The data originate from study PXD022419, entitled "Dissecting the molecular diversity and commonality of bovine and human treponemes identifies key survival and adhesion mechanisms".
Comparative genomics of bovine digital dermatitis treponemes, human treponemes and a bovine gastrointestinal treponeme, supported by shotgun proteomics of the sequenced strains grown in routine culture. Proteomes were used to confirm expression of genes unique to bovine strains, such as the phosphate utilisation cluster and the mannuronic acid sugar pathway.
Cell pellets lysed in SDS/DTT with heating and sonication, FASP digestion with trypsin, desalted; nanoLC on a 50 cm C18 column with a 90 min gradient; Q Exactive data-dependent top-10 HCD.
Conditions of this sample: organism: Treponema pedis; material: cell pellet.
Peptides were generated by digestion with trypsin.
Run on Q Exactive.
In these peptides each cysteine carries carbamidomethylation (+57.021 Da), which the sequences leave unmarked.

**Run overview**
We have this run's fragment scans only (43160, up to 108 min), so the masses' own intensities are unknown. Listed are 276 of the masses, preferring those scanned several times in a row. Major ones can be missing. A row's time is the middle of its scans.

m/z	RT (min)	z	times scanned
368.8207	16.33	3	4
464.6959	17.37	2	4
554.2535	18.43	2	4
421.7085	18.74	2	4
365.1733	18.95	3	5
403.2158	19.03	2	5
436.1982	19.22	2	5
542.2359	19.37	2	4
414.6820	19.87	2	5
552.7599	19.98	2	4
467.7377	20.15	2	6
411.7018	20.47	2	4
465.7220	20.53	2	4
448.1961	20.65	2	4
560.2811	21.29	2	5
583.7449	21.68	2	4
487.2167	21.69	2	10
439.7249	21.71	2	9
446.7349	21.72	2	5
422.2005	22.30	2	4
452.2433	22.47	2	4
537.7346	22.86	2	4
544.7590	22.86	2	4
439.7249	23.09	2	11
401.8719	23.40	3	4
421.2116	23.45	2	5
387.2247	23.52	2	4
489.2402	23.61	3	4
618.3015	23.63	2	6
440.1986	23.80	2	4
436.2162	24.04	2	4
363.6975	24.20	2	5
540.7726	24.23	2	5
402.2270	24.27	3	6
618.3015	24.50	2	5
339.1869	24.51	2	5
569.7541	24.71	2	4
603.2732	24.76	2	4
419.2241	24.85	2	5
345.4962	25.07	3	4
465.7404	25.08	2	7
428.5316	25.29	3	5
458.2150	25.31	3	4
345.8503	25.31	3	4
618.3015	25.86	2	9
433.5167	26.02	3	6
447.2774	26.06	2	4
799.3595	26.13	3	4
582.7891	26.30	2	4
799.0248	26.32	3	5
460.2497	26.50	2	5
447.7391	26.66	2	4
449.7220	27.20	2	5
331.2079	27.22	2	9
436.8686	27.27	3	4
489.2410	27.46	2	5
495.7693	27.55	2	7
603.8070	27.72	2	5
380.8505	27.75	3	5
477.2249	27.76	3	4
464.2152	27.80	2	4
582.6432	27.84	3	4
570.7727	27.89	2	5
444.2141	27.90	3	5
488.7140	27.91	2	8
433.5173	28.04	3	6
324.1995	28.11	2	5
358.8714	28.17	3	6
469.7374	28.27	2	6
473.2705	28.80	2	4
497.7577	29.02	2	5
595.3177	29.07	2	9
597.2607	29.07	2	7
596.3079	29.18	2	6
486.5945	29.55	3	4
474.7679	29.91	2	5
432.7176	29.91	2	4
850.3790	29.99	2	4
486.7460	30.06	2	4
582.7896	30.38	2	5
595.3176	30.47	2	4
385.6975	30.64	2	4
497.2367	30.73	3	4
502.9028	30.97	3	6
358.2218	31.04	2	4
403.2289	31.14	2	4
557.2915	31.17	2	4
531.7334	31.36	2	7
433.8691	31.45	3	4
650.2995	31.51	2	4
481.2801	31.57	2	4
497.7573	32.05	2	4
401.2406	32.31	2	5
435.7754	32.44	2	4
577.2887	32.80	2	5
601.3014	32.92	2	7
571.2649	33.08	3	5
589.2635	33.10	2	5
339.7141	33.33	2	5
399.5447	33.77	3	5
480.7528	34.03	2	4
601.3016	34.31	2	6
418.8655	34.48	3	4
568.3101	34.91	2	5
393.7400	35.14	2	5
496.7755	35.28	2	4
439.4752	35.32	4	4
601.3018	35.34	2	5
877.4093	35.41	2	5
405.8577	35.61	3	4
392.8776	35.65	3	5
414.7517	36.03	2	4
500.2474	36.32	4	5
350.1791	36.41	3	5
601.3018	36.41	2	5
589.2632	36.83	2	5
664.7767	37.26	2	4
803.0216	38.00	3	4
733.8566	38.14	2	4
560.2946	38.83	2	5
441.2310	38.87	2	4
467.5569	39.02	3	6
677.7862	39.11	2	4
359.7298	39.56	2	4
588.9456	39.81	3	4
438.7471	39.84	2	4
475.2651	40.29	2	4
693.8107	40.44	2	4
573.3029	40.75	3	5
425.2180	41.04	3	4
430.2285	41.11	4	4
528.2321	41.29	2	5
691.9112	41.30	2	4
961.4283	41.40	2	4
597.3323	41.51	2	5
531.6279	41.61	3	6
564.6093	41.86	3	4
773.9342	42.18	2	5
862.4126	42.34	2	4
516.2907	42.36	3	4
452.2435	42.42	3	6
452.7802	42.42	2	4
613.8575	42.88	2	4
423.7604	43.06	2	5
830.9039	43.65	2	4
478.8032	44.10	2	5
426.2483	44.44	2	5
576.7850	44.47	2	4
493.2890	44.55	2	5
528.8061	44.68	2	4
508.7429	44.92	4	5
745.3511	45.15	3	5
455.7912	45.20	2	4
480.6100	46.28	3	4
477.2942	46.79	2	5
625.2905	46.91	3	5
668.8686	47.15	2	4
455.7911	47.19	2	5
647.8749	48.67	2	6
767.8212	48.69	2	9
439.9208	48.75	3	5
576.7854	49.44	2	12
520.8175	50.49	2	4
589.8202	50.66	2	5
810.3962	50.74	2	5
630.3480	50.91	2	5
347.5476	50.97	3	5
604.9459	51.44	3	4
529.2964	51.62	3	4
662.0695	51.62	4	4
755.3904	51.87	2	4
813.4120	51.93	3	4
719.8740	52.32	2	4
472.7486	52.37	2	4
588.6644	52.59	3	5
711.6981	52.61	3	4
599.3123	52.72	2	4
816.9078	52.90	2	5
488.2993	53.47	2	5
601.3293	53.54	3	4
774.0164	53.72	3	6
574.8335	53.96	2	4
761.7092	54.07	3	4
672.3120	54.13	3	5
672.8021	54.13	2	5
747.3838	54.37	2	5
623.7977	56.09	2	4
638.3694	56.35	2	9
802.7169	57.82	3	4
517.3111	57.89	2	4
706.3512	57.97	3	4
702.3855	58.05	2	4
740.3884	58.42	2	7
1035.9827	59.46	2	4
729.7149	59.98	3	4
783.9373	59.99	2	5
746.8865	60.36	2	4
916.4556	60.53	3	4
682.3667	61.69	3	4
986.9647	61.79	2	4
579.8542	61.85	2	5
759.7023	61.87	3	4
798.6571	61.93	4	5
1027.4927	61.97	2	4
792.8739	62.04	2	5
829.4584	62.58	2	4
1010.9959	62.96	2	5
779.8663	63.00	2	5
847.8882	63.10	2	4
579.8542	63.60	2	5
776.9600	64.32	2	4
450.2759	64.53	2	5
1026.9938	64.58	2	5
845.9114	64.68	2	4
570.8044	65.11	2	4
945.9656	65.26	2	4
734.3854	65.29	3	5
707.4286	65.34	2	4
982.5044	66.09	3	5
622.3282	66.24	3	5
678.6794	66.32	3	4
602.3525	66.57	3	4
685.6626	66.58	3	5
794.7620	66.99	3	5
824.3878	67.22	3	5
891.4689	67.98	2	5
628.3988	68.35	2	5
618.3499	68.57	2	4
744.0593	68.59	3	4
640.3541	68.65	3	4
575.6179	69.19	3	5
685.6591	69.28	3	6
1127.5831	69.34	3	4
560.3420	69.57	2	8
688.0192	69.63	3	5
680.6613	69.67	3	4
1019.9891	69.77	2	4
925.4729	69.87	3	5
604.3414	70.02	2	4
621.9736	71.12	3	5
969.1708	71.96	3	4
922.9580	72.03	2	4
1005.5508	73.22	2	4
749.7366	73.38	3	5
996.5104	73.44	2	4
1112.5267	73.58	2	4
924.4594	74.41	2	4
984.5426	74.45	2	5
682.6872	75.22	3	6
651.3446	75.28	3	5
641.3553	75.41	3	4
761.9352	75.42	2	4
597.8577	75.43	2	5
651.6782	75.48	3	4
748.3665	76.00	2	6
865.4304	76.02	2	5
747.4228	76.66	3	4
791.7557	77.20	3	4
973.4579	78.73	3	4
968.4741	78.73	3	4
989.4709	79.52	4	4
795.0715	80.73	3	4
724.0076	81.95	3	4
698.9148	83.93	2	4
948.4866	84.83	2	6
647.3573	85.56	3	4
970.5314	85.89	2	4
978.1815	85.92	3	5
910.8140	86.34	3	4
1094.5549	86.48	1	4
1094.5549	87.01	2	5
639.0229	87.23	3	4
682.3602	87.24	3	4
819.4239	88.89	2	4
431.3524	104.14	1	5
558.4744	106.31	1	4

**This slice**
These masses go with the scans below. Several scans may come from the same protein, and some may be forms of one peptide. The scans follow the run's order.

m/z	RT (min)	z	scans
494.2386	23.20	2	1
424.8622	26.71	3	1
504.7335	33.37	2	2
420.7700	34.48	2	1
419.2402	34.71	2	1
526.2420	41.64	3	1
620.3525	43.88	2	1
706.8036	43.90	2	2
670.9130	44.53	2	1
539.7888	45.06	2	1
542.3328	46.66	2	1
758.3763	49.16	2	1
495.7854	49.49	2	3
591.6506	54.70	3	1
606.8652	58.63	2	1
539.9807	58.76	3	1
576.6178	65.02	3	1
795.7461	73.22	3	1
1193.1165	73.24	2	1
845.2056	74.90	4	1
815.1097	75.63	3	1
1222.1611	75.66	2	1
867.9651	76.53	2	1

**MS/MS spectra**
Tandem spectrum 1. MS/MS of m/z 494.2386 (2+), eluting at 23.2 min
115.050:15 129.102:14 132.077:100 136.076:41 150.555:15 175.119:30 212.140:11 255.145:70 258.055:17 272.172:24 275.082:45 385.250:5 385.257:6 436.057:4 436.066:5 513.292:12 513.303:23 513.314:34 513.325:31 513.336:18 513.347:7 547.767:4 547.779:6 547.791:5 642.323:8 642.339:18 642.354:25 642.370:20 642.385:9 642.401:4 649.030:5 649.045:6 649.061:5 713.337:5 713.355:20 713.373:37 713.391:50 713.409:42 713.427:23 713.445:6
Fragment annotation:
y1 175.119
y2-17 255.145
b2-17 258.055
y2 272.172
b2 275.082
y3 385.257
y5 513.314
y6 642.354
y7 713.391
What it could be: {"NCAEGALPR": 0.99}

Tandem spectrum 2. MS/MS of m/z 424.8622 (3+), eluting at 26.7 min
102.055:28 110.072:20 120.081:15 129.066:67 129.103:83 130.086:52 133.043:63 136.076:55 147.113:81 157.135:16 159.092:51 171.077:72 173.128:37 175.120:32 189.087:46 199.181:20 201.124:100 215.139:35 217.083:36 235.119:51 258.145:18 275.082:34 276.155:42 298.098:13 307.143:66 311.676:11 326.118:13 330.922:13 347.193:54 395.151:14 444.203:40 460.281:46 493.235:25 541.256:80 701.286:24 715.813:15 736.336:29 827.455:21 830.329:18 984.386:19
Fragment annotation:
imm. E 102.055
imm. H 110.072
y1-18 129.103
y1-17 130.086
imm. C(cam) 133.043
y1 147.113
a2 189.087
b2 217.083
y2 307.143
int CPH 395.151
y3 444.203
y4 541.256
y5 701.286
y6 830.329
What it could be: {"TDILECPHCK": 0.99}

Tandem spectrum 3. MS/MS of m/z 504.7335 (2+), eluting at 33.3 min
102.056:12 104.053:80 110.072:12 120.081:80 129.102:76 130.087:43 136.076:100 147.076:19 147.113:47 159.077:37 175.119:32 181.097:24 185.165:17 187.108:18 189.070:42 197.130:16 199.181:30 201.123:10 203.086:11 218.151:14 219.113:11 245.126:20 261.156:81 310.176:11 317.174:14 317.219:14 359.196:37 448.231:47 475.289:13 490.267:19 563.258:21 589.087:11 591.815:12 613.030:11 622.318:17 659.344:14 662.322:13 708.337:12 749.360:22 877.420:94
Fragment annotation:
imm. M 104.053
y1 175.119
b2 189.070
y2-17 245.126
y3 448.231
y4 563.258
y5 662.322
y6 749.360
y8 877.420
What it could be: {"MGASVDWSR": 0.99}

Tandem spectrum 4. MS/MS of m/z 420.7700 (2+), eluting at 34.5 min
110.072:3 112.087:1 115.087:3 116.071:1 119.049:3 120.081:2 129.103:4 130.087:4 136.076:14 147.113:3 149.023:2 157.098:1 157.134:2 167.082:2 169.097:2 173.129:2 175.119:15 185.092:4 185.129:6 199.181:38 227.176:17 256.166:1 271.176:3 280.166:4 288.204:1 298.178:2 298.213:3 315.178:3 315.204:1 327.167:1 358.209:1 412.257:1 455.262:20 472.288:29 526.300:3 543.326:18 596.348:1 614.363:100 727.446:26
Fragment annotation:
imm. R-17 112.087
int PS-28 157.098
int LA-28 157.134
int PS-18 167.082
int AP 169.097
y1 175.119
int PS 185.092
int LA 185.129
a2 199.181
b2 227.176
int LAA 256.166
y2-17 271.176
int PSI-18 280.166
y2 288.204
int PSI 298.178
b3 298.213
int AAPS 327.167
y3-17 358.209
precursor-17(2+) 412.257
y4-17 455.262
y4 472.288
y5-17 526.300
y5 543.326
y6-18 596.348
y6 614.363
y7 727.446
What it could be: {"ILAAPSIR": 0.99}

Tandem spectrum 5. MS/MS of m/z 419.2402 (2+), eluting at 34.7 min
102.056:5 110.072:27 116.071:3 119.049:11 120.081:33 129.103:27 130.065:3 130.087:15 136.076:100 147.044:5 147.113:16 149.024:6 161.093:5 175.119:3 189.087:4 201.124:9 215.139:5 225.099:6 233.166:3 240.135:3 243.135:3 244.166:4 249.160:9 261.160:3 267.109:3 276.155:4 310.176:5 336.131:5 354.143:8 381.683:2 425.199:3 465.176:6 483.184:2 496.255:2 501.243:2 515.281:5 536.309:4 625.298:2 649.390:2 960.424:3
Fragment annotation:
imm. E 102.056
imm. F 120.081
y1-18 129.103
y1-17 130.087
y1 147.113
a2 161.093
b2 189.087
y2 276.155
y4 536.309
y5 649.390
What it could be: {"TSLFIEK": 0.98}

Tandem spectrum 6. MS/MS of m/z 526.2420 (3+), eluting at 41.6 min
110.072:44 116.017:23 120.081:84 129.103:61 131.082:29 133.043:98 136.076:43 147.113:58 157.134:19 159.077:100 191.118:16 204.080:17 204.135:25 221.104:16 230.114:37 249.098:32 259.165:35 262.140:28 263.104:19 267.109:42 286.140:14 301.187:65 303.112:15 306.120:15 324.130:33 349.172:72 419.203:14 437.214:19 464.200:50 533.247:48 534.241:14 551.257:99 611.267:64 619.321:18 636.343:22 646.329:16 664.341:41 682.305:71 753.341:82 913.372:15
Fragment annotation:
imm. H 110.072
imm. F 120.081
y1-18 129.103
imm. C(cam) 133.043
y1 147.113
b2-18 249.098
y2 262.140
int FD 263.104
b2 267.109
int CAA 303.112
b3-18 306.120
b3 324.130
y3 349.172
b4-18 419.203
b4 437.214
y4 464.200
b5-18 533.247
b5 551.257
y5 611.267
a6 636.343
b6-18 646.329
b6 664.341
y6 682.305
y7 753.341
y8 913.372
What it could be: {"EHGLNICAAFDSDK": 0.99}

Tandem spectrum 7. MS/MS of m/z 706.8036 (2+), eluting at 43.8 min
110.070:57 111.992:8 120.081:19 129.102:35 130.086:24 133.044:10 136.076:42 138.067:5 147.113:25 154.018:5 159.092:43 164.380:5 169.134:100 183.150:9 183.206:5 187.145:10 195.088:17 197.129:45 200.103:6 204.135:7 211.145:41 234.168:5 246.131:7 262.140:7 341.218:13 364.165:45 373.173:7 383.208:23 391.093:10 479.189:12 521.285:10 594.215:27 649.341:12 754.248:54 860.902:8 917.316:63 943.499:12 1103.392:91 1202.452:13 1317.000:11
Fragment annotation:
y1-18 129.102
y1-17 130.086
imm. C(cam) 133.044
imm. Y 136.076
y1 147.113
imm. W 159.092
int PV-28 169.134
a2 183.150
int PV 197.129
y2 204.135
b2 211.145
y3 364.165
int PVW 383.208
int CDD 391.093
y4 479.189
y5 594.215
y6 754.248
y7 917.316
y8 1103.392
y9 1202.452
What it could be: {"IPVWYCDDCGK": 0.99}

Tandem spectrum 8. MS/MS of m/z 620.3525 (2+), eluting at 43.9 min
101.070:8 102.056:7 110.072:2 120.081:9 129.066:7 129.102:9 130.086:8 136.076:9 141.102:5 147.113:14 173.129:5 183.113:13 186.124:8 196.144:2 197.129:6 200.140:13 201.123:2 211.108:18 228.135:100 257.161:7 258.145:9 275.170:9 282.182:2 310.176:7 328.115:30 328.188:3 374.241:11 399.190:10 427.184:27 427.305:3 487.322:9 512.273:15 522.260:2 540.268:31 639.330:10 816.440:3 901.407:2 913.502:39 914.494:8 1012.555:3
Fragment annotation:
imm. Q 101.070
y1-18 129.102
y1-17 130.086
y1 147.113
int VP 197.129
a2 200.140
b2-17 211.108
b2 228.135
y2-18 257.161
y2-17 258.145
y2 275.170
b3-17 310.176
int PDD 328.115
int DVL 328.188
y3 374.241
int VPDD 427.184
y4 487.322
b5-17 522.260
int PDDVL 540.268
int PDDVLV 639.330
y7 816.440
y8 913.502
y9 1012.555
What it could be: {"INVPDDVLVQK": 0.99}

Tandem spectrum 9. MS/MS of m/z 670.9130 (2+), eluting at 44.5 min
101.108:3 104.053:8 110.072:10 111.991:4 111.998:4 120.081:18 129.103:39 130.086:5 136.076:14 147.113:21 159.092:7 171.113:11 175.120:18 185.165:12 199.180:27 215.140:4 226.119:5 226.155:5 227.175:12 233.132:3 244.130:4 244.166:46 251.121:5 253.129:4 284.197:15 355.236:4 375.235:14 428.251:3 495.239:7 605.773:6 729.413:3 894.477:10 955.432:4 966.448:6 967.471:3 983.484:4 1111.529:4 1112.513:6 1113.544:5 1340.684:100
Fragment annotation:
a1 101.108
y1-18 129.103
y1-17 130.086
y1 147.113
b2-18 226.119
y2-18 226.155
b2 244.130
y2 244.166
b7 729.413
What it could be: {"KDLTITGIVGVPK": 0.80}

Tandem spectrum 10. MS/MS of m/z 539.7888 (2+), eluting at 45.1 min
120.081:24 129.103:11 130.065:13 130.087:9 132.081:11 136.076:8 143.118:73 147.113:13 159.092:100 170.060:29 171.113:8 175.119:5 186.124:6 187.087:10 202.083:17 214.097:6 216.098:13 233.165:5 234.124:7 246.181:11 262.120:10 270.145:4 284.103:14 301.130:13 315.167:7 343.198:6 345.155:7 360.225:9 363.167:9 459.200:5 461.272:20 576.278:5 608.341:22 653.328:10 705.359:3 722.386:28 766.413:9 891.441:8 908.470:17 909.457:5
Fragment annotation:
imm. F 120.081
y1-18 129.103
y1-17 130.087
a2 143.118
y1 147.113
imm. W 159.092
b2 171.113
int TN 216.098
int NF-28 234.124
y2 246.181
int NF 262.120
int WN 301.130
int TNV 315.167
y3-17 343.198
int NFT-18 345.155
y3 360.225
int NFT 363.167
y4 461.272
y5 608.341
y6-17 705.359
y6 722.386
y7-17 891.441
y7 908.470
What it could be: {"AVWNFTNVK": 0.99}

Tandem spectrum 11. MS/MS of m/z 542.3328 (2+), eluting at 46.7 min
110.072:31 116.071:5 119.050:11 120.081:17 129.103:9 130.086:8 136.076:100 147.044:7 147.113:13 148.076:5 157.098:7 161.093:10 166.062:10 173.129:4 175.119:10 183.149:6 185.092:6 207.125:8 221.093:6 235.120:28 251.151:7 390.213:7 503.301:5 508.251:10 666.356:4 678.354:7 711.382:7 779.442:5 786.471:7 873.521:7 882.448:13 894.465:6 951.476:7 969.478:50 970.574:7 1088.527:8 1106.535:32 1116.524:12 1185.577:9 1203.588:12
Fragment annotation:
imm. H 110.072
y1-18 129.103
y1-17 130.086
imm. Y 136.076
y1 147.113
a2 183.149
b6 711.382
y7 873.521
y8 970.574
What it could be: {"LPSYLHLIK": 0.99}

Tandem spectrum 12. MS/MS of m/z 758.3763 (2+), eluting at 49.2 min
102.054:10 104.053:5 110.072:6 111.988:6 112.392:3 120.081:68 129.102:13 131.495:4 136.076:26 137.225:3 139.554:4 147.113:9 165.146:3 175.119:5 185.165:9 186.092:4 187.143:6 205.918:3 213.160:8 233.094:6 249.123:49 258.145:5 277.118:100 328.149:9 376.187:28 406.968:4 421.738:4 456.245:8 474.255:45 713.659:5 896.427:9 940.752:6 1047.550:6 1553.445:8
Fragment annotation:
imm. E 102.054
imm. M 104.053
imm. F 120.081
y1-18 129.102
imm. Y 136.076
y1 147.113
int VL-28 185.165
int VL 213.160
int MT 233.094
a2 249.123
y2-18 258.145
b2 277.118
int PTE 328.149
b3 376.187
y4-18 456.245
y4 474.255
y8 896.427
What it could be: {"FEVLMTASYPTEK": 0.80}

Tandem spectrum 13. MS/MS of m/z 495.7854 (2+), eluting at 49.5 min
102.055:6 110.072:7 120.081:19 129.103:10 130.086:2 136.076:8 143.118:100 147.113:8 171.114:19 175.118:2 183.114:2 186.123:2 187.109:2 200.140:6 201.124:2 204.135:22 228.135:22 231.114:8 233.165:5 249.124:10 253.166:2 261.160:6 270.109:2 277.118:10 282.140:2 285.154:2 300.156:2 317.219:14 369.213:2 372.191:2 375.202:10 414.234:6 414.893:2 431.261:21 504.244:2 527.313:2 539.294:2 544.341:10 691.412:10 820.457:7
Fragment annotation:
imm. E 102.055
imm. F 120.081
y1-18 129.103
y1-17 130.086
a2 143.118
y1 147.113
b2 171.114
y2-18 186.123
y2-17 187.109
int IN-28 200.140
y2 204.135
int IN 228.135
int FI-28 233.165
int EF-28 249.124
int FI 261.160
int EF 277.118
b3-18 282.140
int NLG 285.154
b3 300.156
y3 317.219
int FIN 375.202
y4-17 414.234
y4 431.261
int EFIN 504.244
y5-17 527.313
y5 544.341
y6 691.412
y7 820.457
What it could be: {"GIEFINLGK": 0.99}

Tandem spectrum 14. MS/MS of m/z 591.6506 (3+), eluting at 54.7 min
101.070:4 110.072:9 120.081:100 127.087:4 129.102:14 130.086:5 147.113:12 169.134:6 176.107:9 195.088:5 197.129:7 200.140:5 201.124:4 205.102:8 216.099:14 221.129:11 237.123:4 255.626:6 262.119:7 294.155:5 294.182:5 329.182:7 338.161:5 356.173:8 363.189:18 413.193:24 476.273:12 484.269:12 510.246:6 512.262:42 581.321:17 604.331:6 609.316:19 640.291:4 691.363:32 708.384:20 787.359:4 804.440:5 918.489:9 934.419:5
Fragment annotation:
imm. Q 101.070
imm. H 110.072
imm. F 120.081
y1-18 129.102
y1-17 130.086
y1 147.113
int VP-28 169.134
int HG 195.088
int VP 197.129
int LS 201.124
int SQ 216.099
int FN 262.119
y5-17(2+) 294.155
int LSQ 329.182
b3-18 338.161
b3 356.173
y3 363.189
b4 413.193
y4 476.273
a5 484.269
b5 512.262
a6 581.321
y5 604.331
b6 609.316
y6 691.363
b7 708.384
y7 804.440
y8 918.489
What it could be: {"AFHGVPVFNLSQLSEK": 0.99}

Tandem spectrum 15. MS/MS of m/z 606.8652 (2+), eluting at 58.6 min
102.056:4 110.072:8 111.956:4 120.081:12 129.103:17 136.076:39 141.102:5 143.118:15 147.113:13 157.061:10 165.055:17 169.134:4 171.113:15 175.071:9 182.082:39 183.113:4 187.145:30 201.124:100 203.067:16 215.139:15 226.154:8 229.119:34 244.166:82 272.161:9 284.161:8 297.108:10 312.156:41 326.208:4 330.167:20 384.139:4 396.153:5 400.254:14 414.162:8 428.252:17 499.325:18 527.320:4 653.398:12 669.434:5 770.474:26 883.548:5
Fragment annotation:
y1-18 129.103
int GI-28 143.118
y1 147.113
int GI 171.113
int LT-28 187.145
a2 201.124
int LT 215.139
y2-18 226.154
b2 229.119
y2 244.166
int ITG 272.161
b3-18 312.156
y3-17 326.208
b3 330.167
y4 400.254
y5 499.325
y7 669.434
y8 770.474
What it could be: {"DLTITGIVGVPK": 0.99}

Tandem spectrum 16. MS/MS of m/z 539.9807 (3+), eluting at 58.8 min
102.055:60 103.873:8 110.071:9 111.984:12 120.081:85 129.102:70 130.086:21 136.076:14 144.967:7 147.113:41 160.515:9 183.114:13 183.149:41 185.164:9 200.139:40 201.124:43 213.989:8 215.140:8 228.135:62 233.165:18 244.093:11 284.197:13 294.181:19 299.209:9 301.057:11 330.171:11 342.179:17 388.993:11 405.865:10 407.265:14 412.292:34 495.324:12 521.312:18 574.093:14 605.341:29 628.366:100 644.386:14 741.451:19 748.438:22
Fragment annotation:
imm. E 102.055
imm. F 120.081
y1-18 129.102
y1-17 130.086
y1 147.113
b2-17 183.114
b2 200.139
int LT 215.140
int NL 228.135
int EN 244.093
int AVL 284.197
y2 294.181
b3 299.209
int NLN 342.179
y3 407.265
b4 412.292
b5-18 495.324
y4 521.312
b6 628.366
b7 741.451
y6 748.438
What it could be: {"KAVLTDLENLNLFK": 0.99}

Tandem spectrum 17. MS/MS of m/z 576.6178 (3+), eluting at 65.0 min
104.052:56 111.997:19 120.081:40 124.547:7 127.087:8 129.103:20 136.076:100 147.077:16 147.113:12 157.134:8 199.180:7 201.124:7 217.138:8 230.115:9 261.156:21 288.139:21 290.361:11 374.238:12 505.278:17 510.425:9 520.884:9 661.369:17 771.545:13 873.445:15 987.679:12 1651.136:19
Fragment annotation:
imm. M 104.052
y1-18 129.103
imm. Y 136.076
y1 147.113
int LS 201.124
y2 261.156
int GVM 288.139
y3 374.238
y4 505.278
y6 661.369
What it could be: {"EDLSSGYAMLGVMINK": 0.90}

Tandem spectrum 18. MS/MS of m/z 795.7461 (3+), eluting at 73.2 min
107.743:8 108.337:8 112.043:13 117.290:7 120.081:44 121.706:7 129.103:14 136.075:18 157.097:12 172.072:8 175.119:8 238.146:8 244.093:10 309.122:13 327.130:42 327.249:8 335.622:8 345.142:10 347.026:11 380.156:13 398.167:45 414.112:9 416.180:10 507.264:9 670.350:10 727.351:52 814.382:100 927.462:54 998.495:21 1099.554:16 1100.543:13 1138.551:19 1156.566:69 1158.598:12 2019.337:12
Fragment annotation:
imm. F 120.081
int GV-28 129.103
imm. Y 136.075
int GV 157.097
int GN 172.072
y1 175.119
b2 244.093
b3-18 327.130
b3 345.142
b4-18 398.167
b4 416.180
y4 507.264
y6 727.351
y7 814.382
y8 927.462
y9 998.495
y10 1099.554
y11-18 1138.551
y11 1156.566
What it could be: {"ENTAFLIGVGNLGTALSGYQGFR": 0.99}

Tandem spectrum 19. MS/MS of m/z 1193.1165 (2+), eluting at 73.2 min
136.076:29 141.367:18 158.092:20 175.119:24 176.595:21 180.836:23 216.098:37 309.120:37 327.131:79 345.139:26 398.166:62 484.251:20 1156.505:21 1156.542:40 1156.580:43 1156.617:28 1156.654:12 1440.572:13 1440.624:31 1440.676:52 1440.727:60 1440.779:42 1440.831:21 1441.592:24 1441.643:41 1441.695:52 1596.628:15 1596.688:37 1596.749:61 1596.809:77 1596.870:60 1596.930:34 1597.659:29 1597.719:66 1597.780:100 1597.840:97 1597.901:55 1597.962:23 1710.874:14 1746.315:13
The same neutral mass as scan 18, at another charge and at about the same time. Recurring here: that scan's b3, y1 and y11.
Fragment annotation:
imm. Y 136.076
y1-17 158.092
y1 175.119
a2 216.098
b3-18 327.131
b3 345.139
b4-18 398.166
y11 1156.580
y14 1440.727
y16 1596.809
What it could be: {"ENTAFLIGVGNLGTALSGYQGFR": 0.60}

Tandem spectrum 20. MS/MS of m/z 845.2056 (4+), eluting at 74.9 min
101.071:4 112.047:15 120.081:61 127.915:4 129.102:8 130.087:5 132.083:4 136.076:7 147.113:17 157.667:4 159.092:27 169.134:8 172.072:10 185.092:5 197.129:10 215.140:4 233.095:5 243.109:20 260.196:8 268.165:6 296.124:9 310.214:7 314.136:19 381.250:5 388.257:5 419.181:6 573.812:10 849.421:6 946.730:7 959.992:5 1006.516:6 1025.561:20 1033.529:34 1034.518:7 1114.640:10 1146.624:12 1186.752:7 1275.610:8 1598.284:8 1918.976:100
Fragment annotation:
imm. Q 101.071
y1-18 129.102
y1-17 130.087
imm. Y 136.076
y1 147.113
int PV-28 169.134
int PS 185.092
int PV 197.129
int LT 215.140
b2 233.095
y2 260.196
int PSE-18 296.124
int PVI 310.214
int PSE 314.136
int PVIA 381.250
y4 388.257
b10(2+) 573.812
b7 849.421
y18(2+) 959.992
b9 1033.529
y11 1114.640
b10 1146.624
y18 1918.976
What it could be: {"MTEYKPVIAILTVPSEYAQEAADKLVEAGIK": 0.90}

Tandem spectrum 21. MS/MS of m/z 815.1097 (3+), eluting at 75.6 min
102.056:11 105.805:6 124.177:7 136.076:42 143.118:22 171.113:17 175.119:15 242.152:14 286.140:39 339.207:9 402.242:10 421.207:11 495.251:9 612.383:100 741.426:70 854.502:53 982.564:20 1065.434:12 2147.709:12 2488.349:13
Fragment annotation:
imm. E 102.056
imm. Y 136.076
a2 143.118
b2 171.113
y1 175.119
int LQ 242.152
b3 286.140
y3 402.242
int YISG 421.207
y5 612.383
y6 741.426
y7 854.502
y8 982.564
What it could be: {"GLDYISGTVIAEELQLEPIQVR": 0.90}

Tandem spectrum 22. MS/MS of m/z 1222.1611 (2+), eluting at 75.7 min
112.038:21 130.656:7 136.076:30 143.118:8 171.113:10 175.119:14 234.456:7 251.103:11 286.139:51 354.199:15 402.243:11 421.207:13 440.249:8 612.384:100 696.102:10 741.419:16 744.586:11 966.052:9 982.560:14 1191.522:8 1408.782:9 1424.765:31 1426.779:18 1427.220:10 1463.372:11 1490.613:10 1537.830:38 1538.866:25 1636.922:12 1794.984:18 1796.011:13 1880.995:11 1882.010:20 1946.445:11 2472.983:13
Same neutral mass as scan 21, at another charge and at about the same time. The peaks in common include that scan's b2, b3, y1, y3, y5, y6 and y8.
Fragment annotation:
imm. Y 136.076
a2 143.118
b2 171.113
y1 175.119
b3 286.139
y3 402.243
int YISG 421.207
y5 612.384
y6 741.419
y8 982.560
y12 1424.765
y13 1537.830
y14 1636.922
y16 1794.984
y17 1882.010
What it could be: {"GLDYISGTVIAEELQLEPIQVR": 0.99}

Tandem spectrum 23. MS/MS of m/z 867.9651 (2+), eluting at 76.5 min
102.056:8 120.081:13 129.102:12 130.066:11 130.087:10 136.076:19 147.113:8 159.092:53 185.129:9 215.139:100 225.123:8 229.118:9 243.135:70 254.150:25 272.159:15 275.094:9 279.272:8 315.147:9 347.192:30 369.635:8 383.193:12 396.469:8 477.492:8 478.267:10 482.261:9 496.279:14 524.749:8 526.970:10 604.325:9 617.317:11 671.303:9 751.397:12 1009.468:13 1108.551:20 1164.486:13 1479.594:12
Fragment annotation:
a1 102.056
imm. F 120.081
y1-18 129.102
y1-17 130.087
y1 147.113
a2 215.139
b2-18 225.123
int VE 229.118
b2 243.135
int LGT-18 254.150
int LGT 272.159
y3 347.192
b5-18 496.279
y6 604.325
y7 751.397
y10 1108.551
What it could be: {"ELLGTIVEEFSAVAEK": 0.90}

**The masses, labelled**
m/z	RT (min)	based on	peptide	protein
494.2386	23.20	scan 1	NCAEGALPR	valS
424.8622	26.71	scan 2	TDILECPHCK	valS
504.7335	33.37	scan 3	MGASVDWSR	valS
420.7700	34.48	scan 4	ILAAPSIR	rex
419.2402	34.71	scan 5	TSLFIEK	valS
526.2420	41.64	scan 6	EHGLNICAAFDSDK	rex
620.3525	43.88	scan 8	INVPDDVLVQK	rex
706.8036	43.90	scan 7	IPVWYCDDCGK	valS
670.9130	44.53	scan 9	KDLTITGIVGVPK (uncertain)	rex, if the peptide is right
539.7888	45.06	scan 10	AVWNFTNVK	rex
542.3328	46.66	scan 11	LPSYLHLIK	rex
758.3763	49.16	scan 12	FEVLMTASYPTEK (uncertain)	valS, if the peptide is right
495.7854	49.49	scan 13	GIEFINLGK	2-dehydropantoate 2-reductase (S5ZJV2)
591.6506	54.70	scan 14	AFHGVPVFNLSQLSEK	rex
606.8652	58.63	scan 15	DLTITGIVGVPK	rex
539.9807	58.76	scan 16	KAVLTDLENLNLFK	valS
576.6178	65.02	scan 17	EDLSSGYAMLGVMINK	rex
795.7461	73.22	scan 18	ENTAFLIGVGNLGTALSGYQGFR	rex
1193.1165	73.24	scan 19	ENTAFLIGVGNLGTALSGYQGFR (uncertain)	rex, if the peptide is right
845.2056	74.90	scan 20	MTEYKPVIAILTVPSEYAQEAADKLVEAGIK	rex
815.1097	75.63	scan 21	GLDYISGTVIAEELQLEPIQVR	rex
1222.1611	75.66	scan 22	GLDYISGTVIAEELQLEPIQVR	rex
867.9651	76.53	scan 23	ELLGTIVEEFSAVAEK	2-dehydropantoate 2-reductase (S5ZJV2)

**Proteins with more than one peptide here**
- Scans 1, 2, 3, 5, 7 and 16: 6 peptides of Valine--tRNA ligase (valS, S5ZS75, Treponema pedis). These scans cover residues 141-149, 334-347, 427-437, 443-452, 714-722 and 774-780 of its 900 residues. Scan 12 may belong here too.
- Scans 4, 6, 8, 10, 11, 14, 15, 17, 18, 20, 21 and 22: 11 peptides of Redox-sensing transcriptional repressor Rex (rex, S6A4E3, Treponema pedis). These scans cover residues 6-13, 15-23, 29-50, 52-63, 84-120 and 126-208 of its 214 residues. Scans 9 and 19 may belong here too.
- Scans 13 and 23: 2 peptides of 2-dehydropantoate 2-reductase (TPE_0341, S5ZJV2, Treponema pedis). These scans cover residues 43-51 and 214-229 of its 313 residues.